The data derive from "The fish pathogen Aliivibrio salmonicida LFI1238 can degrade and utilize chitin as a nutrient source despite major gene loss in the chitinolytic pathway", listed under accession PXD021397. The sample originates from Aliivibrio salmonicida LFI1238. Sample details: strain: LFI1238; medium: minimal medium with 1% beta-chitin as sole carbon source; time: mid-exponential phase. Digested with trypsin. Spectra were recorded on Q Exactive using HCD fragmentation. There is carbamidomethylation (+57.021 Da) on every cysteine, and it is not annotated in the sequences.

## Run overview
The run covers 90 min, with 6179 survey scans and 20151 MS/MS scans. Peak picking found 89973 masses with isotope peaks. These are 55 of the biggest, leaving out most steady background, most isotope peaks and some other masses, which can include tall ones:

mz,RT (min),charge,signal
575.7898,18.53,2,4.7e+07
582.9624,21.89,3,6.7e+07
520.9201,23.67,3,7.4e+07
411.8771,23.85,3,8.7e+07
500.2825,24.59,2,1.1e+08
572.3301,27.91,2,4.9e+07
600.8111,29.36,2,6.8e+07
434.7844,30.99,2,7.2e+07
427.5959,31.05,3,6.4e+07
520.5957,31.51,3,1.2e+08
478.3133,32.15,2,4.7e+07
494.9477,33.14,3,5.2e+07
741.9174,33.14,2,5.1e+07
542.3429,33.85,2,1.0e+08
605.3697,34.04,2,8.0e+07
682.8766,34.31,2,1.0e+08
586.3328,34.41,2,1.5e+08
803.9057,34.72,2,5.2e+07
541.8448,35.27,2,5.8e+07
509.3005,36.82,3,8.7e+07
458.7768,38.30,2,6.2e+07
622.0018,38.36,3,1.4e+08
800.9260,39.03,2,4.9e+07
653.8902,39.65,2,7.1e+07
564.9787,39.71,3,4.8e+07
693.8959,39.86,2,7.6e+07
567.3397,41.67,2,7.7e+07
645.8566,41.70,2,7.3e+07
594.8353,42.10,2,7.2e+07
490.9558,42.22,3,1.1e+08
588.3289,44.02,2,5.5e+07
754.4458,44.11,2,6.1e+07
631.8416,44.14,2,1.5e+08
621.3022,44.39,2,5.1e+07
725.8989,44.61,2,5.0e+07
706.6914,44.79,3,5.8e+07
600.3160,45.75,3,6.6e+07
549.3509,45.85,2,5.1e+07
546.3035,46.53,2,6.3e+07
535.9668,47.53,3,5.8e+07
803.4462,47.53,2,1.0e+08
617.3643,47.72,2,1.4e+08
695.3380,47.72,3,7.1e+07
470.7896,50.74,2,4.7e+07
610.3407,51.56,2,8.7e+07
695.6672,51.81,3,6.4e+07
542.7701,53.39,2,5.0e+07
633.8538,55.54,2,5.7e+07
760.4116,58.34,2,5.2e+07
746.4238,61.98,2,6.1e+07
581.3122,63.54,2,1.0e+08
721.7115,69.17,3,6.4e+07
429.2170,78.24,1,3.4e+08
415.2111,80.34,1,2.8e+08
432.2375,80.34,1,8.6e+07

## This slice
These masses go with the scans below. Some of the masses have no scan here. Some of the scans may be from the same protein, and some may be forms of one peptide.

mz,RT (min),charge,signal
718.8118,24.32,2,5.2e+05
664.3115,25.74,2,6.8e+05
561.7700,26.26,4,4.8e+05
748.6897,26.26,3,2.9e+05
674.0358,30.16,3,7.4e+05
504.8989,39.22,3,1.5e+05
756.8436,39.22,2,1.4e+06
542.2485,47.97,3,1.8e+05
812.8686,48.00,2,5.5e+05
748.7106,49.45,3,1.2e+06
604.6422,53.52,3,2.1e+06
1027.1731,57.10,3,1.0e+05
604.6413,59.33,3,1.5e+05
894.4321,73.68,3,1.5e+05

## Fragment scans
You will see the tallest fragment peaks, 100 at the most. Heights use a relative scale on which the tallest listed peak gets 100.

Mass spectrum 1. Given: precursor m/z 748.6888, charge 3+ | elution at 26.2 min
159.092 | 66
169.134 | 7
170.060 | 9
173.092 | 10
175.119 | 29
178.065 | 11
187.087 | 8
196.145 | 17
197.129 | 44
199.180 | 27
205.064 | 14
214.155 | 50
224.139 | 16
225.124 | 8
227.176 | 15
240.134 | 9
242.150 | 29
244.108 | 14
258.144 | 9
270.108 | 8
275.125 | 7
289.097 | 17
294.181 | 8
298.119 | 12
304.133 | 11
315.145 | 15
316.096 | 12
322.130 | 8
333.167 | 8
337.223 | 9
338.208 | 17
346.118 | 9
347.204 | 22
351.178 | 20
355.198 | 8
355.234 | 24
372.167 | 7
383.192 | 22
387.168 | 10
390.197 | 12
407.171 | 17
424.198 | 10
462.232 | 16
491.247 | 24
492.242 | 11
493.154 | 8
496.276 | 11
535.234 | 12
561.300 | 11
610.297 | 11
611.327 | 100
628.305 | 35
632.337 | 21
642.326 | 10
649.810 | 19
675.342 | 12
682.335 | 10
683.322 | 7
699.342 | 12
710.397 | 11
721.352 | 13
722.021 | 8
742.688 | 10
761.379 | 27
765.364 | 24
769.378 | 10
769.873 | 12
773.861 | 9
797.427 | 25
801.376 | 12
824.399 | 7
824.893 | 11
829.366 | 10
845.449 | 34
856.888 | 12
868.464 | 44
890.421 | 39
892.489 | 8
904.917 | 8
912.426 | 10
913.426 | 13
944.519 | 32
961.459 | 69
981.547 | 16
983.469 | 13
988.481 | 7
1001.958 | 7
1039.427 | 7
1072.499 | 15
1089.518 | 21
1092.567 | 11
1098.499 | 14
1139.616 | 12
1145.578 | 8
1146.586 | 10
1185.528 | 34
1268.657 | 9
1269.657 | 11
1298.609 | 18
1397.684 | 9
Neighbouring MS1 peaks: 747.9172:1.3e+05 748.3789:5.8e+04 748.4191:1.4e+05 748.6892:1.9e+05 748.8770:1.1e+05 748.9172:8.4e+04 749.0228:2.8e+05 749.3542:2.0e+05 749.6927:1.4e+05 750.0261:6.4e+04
Ions assigned:
y3-NH3++ 187.09
a2 214.16
b2-H2O 224.14
b2-NH3 225.12
b2 242.15
y2-H2O 258.14
GM[Oxidation]V internal 304.13
b3-H2O 337.22
b3-NH3 338.21
CQG internal 346.12
b3 355.23
y6++ 383.19
y3 390.20
y4 491.25
y8++ 492.24
CQGM[Oxidation] internal 493.15
y5-H2O 610.30
y5 628.31
y11++ 649.81
b6-H2O 682.34
b6-NH3 683.32
y12++ 699.34
parent-H2O+++ 742.69
y6 765.36
y14-CH4SO++ 769.38
y14-CH4SO++ iso1 769.87
y14++ 801.38
b7-H2O 829.37
y15-NH3++ 856.89
y7 912.43
y8 983.47
y17++ 1001.96
y9 1098.50
y10 1185.53
y11 1298.61
y12 1397.68
Sequence: QLLCQGM[Oxidation]VLSDAFHHTNEK, 99%

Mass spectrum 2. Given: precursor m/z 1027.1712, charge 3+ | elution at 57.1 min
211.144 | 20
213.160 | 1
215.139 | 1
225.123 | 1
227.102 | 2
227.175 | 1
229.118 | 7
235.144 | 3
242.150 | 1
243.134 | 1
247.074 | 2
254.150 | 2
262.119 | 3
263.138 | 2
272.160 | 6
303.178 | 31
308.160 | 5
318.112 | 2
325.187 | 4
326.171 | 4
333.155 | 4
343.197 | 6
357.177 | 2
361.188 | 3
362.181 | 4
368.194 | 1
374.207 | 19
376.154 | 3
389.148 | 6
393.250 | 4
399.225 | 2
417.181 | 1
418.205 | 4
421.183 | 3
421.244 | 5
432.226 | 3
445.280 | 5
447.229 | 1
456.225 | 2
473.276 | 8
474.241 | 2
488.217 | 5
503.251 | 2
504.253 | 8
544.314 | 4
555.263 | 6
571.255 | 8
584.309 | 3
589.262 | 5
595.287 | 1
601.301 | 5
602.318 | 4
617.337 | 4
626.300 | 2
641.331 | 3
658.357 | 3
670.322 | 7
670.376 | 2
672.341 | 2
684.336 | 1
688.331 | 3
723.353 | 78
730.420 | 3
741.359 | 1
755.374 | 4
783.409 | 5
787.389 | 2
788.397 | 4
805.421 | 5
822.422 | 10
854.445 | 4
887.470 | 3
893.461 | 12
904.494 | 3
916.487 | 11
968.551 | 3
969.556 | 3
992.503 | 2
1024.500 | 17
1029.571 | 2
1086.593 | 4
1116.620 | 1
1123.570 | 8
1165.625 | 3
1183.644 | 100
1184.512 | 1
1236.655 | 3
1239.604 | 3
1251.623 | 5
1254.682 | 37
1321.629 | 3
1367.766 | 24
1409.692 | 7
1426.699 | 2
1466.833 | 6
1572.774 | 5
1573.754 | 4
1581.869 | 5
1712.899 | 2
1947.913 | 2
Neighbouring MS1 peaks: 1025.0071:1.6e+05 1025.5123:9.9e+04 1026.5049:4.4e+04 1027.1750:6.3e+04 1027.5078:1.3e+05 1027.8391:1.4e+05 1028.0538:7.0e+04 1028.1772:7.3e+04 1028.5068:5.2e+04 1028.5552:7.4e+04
Ions assigned:
b2 229.12
y2 303.18
b3-H2O 308.16
b3 326.17
ANF internal 333.16
NFV internal 361.19
y6++ 362.18
PIY internal 374.21
LM[Oxidation]D internal 376.15
y3 418.21
PAHD internal 421.18
b4-H2O 421.24
VANF internal 432.23
y8++ 447.23
VPIY internal 473.28
PIYVA internal 544.31
y4 555.26
b5-H2O 584.31
b5 602.32
y5 626.30
PIYVAN internal 658.36
y6 723.35
y7 822.42
y8 893.46
y9 1024.50
y10 1123.57
y23++ 1239.60
y12 1251.62
y14 1409.69
y15 1572.77
y18 1947.91
Sequence: EVPIYVANFVLM[Oxidation]DYGTGAVMAVPAHDQR, 99%
Probable co-eluting peptide: TVAAMDVLAPGIGEIIGGSQR (2+, m/z 1028.05): b3 272.16, b4 343.20, b5 474.24, y5 504.25, b6 589.26, y6 617.34, b7 688.33, y7 730.42, y9 916.49, y10 1029.57, y11 1086.59, y12 1183.64, y13 1254.68, y14 1367.77, y15 1466.83, y16 1581.87, y17 1712.90

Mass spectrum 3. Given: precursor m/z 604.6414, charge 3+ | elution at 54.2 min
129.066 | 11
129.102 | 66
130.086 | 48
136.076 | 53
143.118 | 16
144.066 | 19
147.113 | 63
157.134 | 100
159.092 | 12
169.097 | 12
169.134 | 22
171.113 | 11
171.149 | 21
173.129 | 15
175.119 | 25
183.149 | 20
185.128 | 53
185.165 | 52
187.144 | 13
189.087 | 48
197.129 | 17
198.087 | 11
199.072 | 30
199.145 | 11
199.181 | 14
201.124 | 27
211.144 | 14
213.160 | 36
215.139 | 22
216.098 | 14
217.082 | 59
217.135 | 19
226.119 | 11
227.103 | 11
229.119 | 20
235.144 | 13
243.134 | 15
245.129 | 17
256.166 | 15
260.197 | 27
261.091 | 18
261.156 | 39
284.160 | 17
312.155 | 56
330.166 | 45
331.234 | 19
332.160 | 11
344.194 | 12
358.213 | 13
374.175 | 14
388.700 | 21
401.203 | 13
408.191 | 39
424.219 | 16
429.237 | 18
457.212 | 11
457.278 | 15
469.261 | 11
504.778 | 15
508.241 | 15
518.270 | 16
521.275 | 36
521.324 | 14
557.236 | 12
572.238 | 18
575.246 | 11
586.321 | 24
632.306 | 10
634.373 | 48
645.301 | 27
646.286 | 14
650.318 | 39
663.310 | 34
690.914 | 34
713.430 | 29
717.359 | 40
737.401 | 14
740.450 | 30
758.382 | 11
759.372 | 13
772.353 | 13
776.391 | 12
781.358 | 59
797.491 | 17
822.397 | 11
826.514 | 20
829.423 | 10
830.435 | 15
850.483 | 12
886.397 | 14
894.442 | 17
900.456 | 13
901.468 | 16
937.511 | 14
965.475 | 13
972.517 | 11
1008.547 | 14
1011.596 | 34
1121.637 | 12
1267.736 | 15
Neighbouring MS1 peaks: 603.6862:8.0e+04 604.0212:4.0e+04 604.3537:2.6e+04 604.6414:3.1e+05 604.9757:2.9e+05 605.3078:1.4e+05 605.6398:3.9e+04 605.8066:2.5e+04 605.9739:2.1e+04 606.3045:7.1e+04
Ions assigned:
y1-H2O 129.10
y1-NH3 130.09
y1 147.11
AIA internal 256.17
y2 261.16
y3-CH4SO 344.19
IME internal 374.18
y3 408.19
y4-CH4SO 457.28
y4 521.28
b5-NH3 575.25
y5-CH4SO 586.32
y5-H2O 632.31
b6-H2O 645.30
b6-NH3 646.29
y5 650.32
b6 663.31
y6-CH4SO 717.36
b7-H2O 758.38
b7-NH3 759.37
b7 776.39
y6 781.36
b8-H2O 829.42
y7 894.44
b9-H2O 900.46
y8 965.48
y9-CH4SO 972.52
Sequence: QTFNTAIAAIMELM[Oxidation]NK, 99%
Probable co-eluting peptide: AITDIVALENSLDM[Oxidation]YK (3+, m/z 604.64): b2 185.13, b4 401.20, y3 457.21, y4 572.24, y6 772.35, y7 886.40

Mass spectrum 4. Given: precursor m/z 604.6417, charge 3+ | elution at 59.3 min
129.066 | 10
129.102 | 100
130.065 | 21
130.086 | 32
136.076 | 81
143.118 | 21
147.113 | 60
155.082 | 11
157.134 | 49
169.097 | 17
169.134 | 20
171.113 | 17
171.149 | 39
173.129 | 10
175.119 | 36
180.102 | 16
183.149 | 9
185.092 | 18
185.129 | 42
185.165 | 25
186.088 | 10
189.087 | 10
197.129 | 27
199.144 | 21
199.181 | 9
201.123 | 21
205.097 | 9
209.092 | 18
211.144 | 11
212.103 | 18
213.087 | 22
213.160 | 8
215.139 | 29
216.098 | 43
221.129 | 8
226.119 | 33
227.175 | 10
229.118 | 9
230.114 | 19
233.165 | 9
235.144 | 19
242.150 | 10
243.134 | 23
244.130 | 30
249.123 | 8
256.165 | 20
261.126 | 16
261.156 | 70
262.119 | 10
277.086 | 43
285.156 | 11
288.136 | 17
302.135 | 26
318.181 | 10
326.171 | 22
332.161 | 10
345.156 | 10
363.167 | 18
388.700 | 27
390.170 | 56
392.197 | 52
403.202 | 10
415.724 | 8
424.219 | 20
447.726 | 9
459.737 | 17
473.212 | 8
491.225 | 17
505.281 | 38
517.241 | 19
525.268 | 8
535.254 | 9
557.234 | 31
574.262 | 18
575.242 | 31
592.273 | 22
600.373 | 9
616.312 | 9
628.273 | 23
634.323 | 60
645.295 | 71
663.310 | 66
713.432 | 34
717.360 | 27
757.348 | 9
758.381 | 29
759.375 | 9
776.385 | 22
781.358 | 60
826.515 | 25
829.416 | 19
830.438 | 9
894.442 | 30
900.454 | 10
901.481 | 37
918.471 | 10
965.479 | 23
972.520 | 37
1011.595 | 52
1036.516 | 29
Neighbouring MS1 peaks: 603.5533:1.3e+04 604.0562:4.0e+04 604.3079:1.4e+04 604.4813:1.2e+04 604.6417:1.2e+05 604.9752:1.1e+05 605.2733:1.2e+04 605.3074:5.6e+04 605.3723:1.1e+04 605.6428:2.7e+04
Same precursor as scan 3, but 5 min later. A modification may sit on another residue here, which would move the fragments between the two sites. The peaks in common include scan 3's b6, y1, y2, y6, y7 and y8.
Ions assigned:
y1-H2O 129.10
y1-NH3 130.09
y1 147.11
b2-H2O 212.10
b2-NH3 213.09
b2 230.11
y2-NH3 244.13
AIA internal 256.17
y2 261.16
AIM[Oxidation] internal 332.16
TFN-H2O internal 345.16
TFN internal 363.17
IM[Oxidation]E internal 390.17
y3 392.20
AAIM[Oxidation] internal 403.20
y7-CH4SO++ 415.72
y7++ 447.73
b4-H2O 473.21
b4 491.23
y4 505.28
b5-H2O 574.26
b5-NH3 575.24
b5 592.27
y5-H2O 616.31
y5 634.32
b6-H2O 645.30
b6 663.31
y6-CH4SO 717.36
b7-H2O 758.38
b7-NH3 759.38
y6 781.36
b8-H2O 829.42
y7 894.44
b9-H2O 900.45
y8-CH4SO 901.48
b9 918.47
y8 965.48
y9-CH4SO 972.52
y9 1036.52
Sequence: QTFNTAIAAIM[Oxidation]ELMNK, 99%

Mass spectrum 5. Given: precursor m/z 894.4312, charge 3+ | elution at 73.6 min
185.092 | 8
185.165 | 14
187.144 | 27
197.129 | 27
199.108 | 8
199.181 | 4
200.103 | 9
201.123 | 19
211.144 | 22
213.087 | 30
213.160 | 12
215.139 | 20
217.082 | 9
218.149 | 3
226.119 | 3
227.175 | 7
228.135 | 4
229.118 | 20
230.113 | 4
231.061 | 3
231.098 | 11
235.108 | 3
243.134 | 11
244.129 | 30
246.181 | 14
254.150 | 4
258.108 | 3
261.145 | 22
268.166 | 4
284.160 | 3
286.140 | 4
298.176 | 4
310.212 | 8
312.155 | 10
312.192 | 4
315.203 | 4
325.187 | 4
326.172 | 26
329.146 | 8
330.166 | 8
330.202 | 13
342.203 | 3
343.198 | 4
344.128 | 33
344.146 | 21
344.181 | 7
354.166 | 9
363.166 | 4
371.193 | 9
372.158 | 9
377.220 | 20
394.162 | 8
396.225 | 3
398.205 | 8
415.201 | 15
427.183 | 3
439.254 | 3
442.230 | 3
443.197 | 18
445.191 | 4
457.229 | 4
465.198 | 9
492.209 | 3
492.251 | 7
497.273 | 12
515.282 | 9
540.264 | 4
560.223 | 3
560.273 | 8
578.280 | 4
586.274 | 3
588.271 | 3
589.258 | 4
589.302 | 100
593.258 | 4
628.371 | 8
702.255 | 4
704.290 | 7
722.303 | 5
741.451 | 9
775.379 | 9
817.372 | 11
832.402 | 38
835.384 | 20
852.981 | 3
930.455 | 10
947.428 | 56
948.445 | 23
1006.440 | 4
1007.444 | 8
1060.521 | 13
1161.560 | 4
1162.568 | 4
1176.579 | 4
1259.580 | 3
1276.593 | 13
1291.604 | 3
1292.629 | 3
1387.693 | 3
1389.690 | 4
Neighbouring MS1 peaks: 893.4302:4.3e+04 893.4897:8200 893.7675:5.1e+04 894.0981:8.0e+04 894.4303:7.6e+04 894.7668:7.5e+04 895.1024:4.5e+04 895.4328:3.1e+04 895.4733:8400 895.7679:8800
Ions assigned:
PD-CO internal 185.09
a2 187.14
b2-H2O 197.13
LL-CO internal 199.18
AQ internal 200.10
LD-CO internal 201.12
PD internal 213.09
b2 215.14
DT internal 217.08
LL internal 227.18
LD internal 229.12
QE-CO internal 230.11
DD internal 231.06
TE internal 231.10
YA internal 235.11
EL internal 243.13
y2 246.18
QE internal 258.11
LDG internal 286.14
LDT-H2O internal 312.16
b3-H2O 326.17
AQE internal 329.15
LDT internal 330.17
LLD internal 342.20
PDM internal 344.13
LDD internal 344.15
b3 344.18
YAQ internal 363.17
QEL internal 371.19
y3 377.22
TEY internal 394.16
AQEL internal 442.23
PDMV internal 443.20
DLDT internal 445.19
LLDD internal 457.23
TEYA internal 465.20
EYAQ internal 492.21
y4 492.25
b5-H2O 560.27
b5 578.28
y5 589.30
y6 775.38
b7-H2O 817.37
y7 832.40
b7 835.38
b8-H2O 930.46
y8 947.43
y9 1060.52
y10 1161.56
y10 iso1 1162.57
b10 1176.58
y11 1276.59
b11 1291.60
Sequence: ITEYAQELLDDLDTLDGWPDMVK as its M+1 isotope, 99%

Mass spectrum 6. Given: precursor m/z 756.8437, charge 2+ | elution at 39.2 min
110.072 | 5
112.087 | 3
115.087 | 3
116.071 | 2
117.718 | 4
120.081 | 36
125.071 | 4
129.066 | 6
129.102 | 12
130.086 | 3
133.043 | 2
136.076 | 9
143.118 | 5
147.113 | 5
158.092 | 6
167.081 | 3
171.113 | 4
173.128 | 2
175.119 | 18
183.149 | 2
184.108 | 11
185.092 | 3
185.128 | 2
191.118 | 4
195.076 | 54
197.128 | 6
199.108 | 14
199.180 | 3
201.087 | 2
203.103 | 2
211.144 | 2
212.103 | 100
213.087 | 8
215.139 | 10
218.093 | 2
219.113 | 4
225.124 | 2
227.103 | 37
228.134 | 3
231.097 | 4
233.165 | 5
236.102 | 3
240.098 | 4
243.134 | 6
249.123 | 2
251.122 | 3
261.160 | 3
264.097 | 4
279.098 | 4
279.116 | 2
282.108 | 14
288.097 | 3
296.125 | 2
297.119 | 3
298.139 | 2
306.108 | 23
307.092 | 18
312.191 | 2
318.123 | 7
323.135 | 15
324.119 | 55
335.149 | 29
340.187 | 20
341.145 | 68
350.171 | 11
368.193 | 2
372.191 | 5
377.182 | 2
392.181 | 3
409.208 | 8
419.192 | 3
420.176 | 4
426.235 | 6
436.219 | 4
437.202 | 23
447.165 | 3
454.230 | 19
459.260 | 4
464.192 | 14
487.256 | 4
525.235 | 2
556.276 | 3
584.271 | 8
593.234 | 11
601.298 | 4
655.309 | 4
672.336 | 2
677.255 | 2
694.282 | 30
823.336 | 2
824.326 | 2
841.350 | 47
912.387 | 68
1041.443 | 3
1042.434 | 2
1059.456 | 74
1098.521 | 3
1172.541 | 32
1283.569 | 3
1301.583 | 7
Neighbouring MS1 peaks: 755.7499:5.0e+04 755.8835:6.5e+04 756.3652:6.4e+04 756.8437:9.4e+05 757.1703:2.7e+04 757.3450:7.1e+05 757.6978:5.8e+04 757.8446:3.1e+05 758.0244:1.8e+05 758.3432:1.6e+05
Ions assigned:
imm(R-NH3) 112.09
imm(F) 120.08
imm(C(cam)) 133.04
y1-NH3 158.09
y1 175.12
a2 184.11
FA-CO internal 191.12
b2-NH3 195.08
PE-CO internal 199.11
TE-CO internal 203.10
b2 212.10
TE-H2O internal 213.09
EL-CO internal 215.14
FA internal 219.11
EL-H2O internal 225.12
PE internal 227.10
TE internal 231.10
LF-CO internal 233.17
EL internal 243.13
FT internal 249.12
LF internal 261.16
y2-NH3 318.12
b3-H2O 323.14
b3-NH3 324.12
y2 335.15
PEL internal 340.19
b3 341.15
a4 426.24
b4-H2O 436.22
b4-NH3 437.20
y3-NH3 447.17
b4 454.23
y3 464.19
PELF internal 487.26
b5-NH3 584.27
y4 593.23
b5 601.30
b6-NH3 655.31
b6 672.34
y5-NH3 677.26
y5 694.28
y6-H2O 823.34
y6-NH3 824.33
y6 841.35
y7 912.39
y8-H2O 1041.44
y8-NH3 1042.43
y8 1059.46
y9 1172.54
y10-H2O 1283.57
y10 1301.58
Sequence: NPELFAFTEECR, 99%

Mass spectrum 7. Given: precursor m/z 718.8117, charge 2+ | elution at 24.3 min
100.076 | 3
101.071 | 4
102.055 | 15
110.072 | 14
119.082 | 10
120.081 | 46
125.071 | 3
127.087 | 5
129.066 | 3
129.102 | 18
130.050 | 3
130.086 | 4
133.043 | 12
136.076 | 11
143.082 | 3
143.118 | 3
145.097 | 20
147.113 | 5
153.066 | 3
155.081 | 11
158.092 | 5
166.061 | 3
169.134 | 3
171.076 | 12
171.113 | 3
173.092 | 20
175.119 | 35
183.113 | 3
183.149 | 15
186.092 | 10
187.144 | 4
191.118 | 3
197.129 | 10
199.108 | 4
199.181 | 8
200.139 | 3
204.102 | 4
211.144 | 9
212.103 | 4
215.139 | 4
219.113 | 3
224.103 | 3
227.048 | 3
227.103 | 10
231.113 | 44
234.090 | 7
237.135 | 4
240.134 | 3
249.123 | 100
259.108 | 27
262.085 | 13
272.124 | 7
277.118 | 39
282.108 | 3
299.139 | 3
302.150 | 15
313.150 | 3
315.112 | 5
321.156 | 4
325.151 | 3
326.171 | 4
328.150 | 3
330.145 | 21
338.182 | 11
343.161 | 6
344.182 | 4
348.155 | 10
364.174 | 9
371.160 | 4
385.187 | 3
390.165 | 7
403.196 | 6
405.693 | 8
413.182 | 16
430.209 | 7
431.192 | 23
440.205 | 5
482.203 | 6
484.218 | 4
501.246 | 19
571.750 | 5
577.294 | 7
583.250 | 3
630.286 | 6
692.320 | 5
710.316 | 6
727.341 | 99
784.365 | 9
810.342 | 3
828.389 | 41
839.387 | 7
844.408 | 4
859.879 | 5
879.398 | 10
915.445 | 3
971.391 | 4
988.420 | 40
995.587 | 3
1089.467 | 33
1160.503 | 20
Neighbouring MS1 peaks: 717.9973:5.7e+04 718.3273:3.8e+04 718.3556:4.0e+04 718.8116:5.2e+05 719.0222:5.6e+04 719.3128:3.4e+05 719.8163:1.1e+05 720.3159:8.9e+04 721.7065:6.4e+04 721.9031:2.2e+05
Ions assigned:
a1 102.06
imm(F) 120.08
imm(C(cam)) 133.04
imm(Y) 136.08
AT-CO internal 145.10
AT-H2O internal 155.08
y1-NH3 158.09
TP-CO internal 171.11
AT internal 173.09
y1 175.12
FA-CO internal 191.12
TP internal 199.11
FA internal 219.11
PE internal 227.10
TC-CO internal 234.09
a2 249.12
b2-H2O 259.11
TC internal 262.09
b2 277.12
y2-NH3 321.16
TPE internal 328.15
b3-H2O 330.15
y2 338.18
b3 348.16
y5++ 364.17
PEY internal 390.17
y6-H2O++ 405.69
b4-H2O 431.19
y3-NH3 484.22
y3 501.25
y9-H2O++ 571.75
y4 630.29
y5-NH3 710.32
y5 727.34
y6 828.39
y7-NH3 971.39
y7 988.42
y8 1089.47
y9 1160.50
Sequence: EFATCTPEYYR, 99%

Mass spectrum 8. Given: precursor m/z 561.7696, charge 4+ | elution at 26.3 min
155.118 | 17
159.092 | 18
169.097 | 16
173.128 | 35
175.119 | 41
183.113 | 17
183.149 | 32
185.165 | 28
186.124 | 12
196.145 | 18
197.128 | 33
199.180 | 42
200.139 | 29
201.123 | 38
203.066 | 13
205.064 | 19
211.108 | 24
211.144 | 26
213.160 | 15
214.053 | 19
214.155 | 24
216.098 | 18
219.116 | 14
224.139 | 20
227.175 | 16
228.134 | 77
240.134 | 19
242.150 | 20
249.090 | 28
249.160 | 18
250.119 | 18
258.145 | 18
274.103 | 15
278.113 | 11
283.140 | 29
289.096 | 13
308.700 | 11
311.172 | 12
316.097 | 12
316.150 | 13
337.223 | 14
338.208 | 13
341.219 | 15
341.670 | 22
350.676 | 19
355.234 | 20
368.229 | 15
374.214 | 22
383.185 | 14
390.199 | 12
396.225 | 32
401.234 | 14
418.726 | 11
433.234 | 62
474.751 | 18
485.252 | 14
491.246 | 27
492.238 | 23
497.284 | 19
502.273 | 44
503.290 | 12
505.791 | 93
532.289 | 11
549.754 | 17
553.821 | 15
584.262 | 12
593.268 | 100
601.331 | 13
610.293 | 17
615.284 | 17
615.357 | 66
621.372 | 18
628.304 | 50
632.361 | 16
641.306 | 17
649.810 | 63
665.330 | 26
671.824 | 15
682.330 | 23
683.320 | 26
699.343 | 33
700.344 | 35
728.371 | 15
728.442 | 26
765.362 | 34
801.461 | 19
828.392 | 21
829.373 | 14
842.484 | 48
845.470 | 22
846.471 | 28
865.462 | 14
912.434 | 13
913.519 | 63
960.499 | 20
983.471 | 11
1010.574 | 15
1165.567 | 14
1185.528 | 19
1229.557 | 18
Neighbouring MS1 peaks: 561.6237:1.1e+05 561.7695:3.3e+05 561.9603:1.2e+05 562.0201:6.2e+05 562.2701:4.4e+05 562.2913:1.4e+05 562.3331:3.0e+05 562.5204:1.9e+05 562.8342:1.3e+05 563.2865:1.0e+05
Same neutral mass as scan 1, at another charge and at about the same time. Shared peaks include that scan's y6, y6++, y7, y8, y8++, y10, y11++ and y12++.
Ions assigned:
a2 214.16
b2-H2O 224.14
b2 242.15
y2-H2O 258.15
SDA internal 274.10
LSD internal 316.15
b3-H2O 337.22
b3-NH3 338.21
b3 355.23
y6++ 383.19
y3 390.20
y4 491.25
y8++ 492.24
y9++ 549.75
y10-H2O++ 584.26
y10++ 593.27
y5-H2O 610.29
y5 628.30
y11++ 649.81
b6-H2O 682.33
b6-NH3 683.32
y12++ 699.34
b6 700.34
y6 765.36
b7-H2O 829.37
y7 912.43
y8 983.47
y10 1185.53
Sequence: QLLCQGM[Oxidation]VLSDAFHHTNEK, 99%

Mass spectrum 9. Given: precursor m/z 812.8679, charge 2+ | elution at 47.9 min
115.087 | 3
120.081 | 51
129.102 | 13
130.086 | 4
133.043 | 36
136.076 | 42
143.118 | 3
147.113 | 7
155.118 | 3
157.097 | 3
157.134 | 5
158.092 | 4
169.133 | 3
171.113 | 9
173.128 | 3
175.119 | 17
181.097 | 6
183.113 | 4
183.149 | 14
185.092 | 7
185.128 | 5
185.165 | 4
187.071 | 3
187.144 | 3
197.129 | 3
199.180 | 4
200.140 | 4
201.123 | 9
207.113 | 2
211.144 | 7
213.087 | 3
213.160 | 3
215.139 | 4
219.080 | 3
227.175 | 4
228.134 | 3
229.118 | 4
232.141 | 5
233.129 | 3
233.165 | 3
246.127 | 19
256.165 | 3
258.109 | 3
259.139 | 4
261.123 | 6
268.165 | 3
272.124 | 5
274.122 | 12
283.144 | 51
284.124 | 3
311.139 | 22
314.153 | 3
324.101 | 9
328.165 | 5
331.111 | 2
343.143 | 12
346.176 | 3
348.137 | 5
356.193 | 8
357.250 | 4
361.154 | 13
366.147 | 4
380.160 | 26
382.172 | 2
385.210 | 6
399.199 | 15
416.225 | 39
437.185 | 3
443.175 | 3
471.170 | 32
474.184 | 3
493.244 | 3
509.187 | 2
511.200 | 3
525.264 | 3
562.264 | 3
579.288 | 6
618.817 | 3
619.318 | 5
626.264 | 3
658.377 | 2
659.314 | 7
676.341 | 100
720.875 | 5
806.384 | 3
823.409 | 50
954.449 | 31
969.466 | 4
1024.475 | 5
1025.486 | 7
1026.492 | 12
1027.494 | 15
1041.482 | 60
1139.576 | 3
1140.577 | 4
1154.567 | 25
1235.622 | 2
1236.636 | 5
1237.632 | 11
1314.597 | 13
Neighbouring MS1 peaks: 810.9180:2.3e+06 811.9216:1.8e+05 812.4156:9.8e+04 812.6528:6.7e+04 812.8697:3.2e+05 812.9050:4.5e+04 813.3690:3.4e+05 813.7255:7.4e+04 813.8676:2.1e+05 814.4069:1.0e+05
Ions assigned:
imm(F) 120.08
imm(C(cam)) 133.04
imm(Y) 136.08
PS-CO internal 157.10
y1-NH3 158.09
LS-CO internal 173.13
y1 175.12
LS-H2O internal 183.11
PS internal 185.09
LS internal 201.12
SM internal 219.08
y2 232.14
PY-CO internal 233.13
CL-CO internal 246.13
PY internal 261.12
CL internal 274.12
a2 283.14
b2 311.14
YC internal 324.10
CLS-H2O internal 343.14
SMF-H2O internal 348.14
CLS internal 361.15
SMF internal 366.15
y4-NH3 399.20
y4 416.23
YCL internal 437.19
a3 443.18
b3 471.17
y5-NH3 562.26
y5 579.29
y6-NH3 659.31
y6 676.34
y7-NH3 806.38
y7 823.41
y8 954.45
y9 1041.48
y10 1154.57
y11 1314.60
Sequence: FYCLSMFPYPSGR, 99%

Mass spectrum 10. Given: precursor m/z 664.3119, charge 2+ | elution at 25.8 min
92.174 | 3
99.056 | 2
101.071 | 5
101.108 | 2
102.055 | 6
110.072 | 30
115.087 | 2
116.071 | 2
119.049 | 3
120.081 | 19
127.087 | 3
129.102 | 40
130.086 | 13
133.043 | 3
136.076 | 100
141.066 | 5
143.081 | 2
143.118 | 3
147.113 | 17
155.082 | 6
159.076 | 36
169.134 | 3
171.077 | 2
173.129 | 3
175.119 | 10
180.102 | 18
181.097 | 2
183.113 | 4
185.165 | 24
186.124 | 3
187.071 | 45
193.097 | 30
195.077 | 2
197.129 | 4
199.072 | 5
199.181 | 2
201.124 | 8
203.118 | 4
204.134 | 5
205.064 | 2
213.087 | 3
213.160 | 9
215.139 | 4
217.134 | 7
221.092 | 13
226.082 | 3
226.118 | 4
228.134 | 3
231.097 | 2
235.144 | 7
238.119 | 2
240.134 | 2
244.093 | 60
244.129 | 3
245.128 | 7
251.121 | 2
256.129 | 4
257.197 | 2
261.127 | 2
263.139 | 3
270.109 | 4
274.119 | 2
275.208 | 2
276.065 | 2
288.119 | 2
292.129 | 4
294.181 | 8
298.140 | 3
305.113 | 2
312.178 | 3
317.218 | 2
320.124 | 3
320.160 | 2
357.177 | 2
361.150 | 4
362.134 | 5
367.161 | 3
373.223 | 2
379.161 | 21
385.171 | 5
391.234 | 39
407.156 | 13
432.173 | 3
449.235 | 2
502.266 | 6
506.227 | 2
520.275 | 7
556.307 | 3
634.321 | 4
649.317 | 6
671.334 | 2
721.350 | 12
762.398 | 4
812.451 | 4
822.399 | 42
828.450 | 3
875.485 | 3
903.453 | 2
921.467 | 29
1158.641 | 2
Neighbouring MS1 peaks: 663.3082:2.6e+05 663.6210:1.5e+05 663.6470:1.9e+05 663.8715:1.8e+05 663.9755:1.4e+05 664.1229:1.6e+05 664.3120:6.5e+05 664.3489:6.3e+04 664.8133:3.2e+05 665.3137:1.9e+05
Ions assigned:
imm(K) 101.11
imm(E) 102.06
imm(F) 120.08
y1-H2O 129.10
y1-NH3 130.09
imm(Y) 136.08
y1 147.11
a2 159.08
VT-CO internal 173.13
VT-H2O internal 183.11
b2 187.07
GY-CO internal 193.10
VT internal 201.12
PF-CO internal 217.13
GY internal 221.09
b3-H2O 226.08
YV-CO internal 235.14
b3 244.09
PF internal 245.13
YV internal 263.14
AGY internal 292.13
y2 294.18
GYV internal 320.16
y3-H2O 373.22
a4 379.16
y3 391.23
b4 407.16
TSNE internal 432.17
y4-H2O 502.27
b5 506.23
y4 520.28
y5 634.32
y6 721.35
y7 822.40
y8-H2O 903.45
y8 921.47
Sequence: DAGYVTSNEPFK, 99%
Probable co-eluting peptide: IM[Oxidation]GDYCDIEIIEAHHR (3+, m/z 663.30): y1 175.12, b2 261.13, y2 312.18, y3 449.24, y5 649.32, y6 762.40, y7 875.49

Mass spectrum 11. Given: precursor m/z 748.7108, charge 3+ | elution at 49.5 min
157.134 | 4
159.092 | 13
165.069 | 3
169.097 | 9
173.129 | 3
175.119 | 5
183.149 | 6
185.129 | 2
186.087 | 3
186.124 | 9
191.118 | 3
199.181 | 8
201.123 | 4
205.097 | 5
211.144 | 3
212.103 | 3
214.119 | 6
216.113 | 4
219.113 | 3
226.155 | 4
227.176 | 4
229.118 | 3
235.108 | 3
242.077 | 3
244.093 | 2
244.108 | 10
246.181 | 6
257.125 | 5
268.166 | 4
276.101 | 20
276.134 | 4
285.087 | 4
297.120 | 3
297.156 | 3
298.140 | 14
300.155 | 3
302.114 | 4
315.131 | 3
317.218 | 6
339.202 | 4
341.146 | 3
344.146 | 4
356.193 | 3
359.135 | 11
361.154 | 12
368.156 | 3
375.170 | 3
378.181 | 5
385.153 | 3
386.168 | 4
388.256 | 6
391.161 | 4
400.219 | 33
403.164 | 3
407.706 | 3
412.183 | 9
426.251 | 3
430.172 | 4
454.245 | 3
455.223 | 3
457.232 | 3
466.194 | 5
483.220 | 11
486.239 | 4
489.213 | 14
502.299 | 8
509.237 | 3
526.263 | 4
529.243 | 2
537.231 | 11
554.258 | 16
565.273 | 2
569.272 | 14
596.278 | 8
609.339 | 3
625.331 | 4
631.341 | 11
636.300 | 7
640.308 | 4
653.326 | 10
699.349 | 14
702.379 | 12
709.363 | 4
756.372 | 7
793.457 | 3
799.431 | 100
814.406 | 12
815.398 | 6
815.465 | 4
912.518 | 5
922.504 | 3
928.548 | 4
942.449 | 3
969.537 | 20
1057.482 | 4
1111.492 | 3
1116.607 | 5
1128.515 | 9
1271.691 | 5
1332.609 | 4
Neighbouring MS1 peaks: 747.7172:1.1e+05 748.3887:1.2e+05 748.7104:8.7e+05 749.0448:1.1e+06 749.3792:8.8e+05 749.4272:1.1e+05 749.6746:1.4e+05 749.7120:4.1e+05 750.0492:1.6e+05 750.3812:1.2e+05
Ions assigned:
imm(W) 159.09
PA internal 169.10
PI-CO internal 183.15
NA internal 186.09
a2 186.12
AF-CO internal 191.12
FG internal 205.10
PI internal 211.14
b2 214.12
GW-CO internal 216.11
AF internal 219.11
EN internal 244.09
GW internal 244.11
y2 246.18
NAA internal 257.13
PIG internal 268.17
M[Oxidation]Q internal 276.10
AFG internal 276.13
AEN-H2O internal 297.12
b3-CH4SO 297.16
PAE internal 298.14
WD internal 302.11
AEN internal 315.13
y3 317.22
QPI internal 339.20
NAAV internal 356.19
GWD internal 359.14
b3 361.15
VM[Oxidation]Q internal 375.17
AENA internal 386.17
y4 388.26
DAFG internal 391.16
y8++ 400.22
PAEN internal 412.18
GWDA internal 430.17
PIGW internal 454.25
PAENA internal 483.22
M[Oxidation]QPI internal 486.24
b4 489.21
y5 502.30
PAENAA internal 554.26
PIGWD internal 569.27
y6 631.34
PIGWDA internal 640.31
b6 699.35
y7 702.38
b7 756.37
y8 799.43
y9 912.52
b8 942.45
y10 969.54
b9 1057.48
b10-NH3 1111.49
y11 1116.61
b10 1128.52
b12 1332.61
Sequence: NVM[Oxidation]QPIGWDAFGLPAENAAVK, 99%

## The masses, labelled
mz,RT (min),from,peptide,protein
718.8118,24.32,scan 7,EFATCTPEYYR,leuS
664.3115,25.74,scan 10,DAGYVTSNEPFK,leuS
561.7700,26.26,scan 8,QLLCQGM[Oxidation]VLSDAFHHTNEK,leuS
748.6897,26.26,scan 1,QLLCQGM[Oxidation]VLSDAFHHTNEK,leuS
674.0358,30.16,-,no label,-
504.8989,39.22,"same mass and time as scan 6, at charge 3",NPELFAFTEECR,leuS
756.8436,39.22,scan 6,NPELFAFTEECR,leuS
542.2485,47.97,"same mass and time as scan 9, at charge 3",FYCLSMFPYPSGR,leuS
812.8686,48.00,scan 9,FYCLSMFPYPSGR,leuS
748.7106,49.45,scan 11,NVM[Oxidation]QPIGWDAFGLPAENAAVK,leuS
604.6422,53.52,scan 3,QTFNTAIAAIMELM[Oxidation]NK,leuS
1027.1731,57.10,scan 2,EVPIYVANFVLM[Oxidation]DYGTGAVMAVPAHDQR,leuS
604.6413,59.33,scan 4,QTFNTAIAAIM[Oxidation]ELMNK,leuS
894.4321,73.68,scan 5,ITEYAQELLDDLDTLDGWPDMVK as its M+1 isotope,leuS

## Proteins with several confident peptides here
- Scans 1, 2, 3, 4, 5, 6, 7, 8, 9, 10 and 11: 9 peptides of Leucine--tRNA ligase (leuS, B6EIN2). These scans cover residues 35-47, 72-92, 124-134, 195-217, 275-286, 317-344, 549-579 and 719-734 of its 858 residues.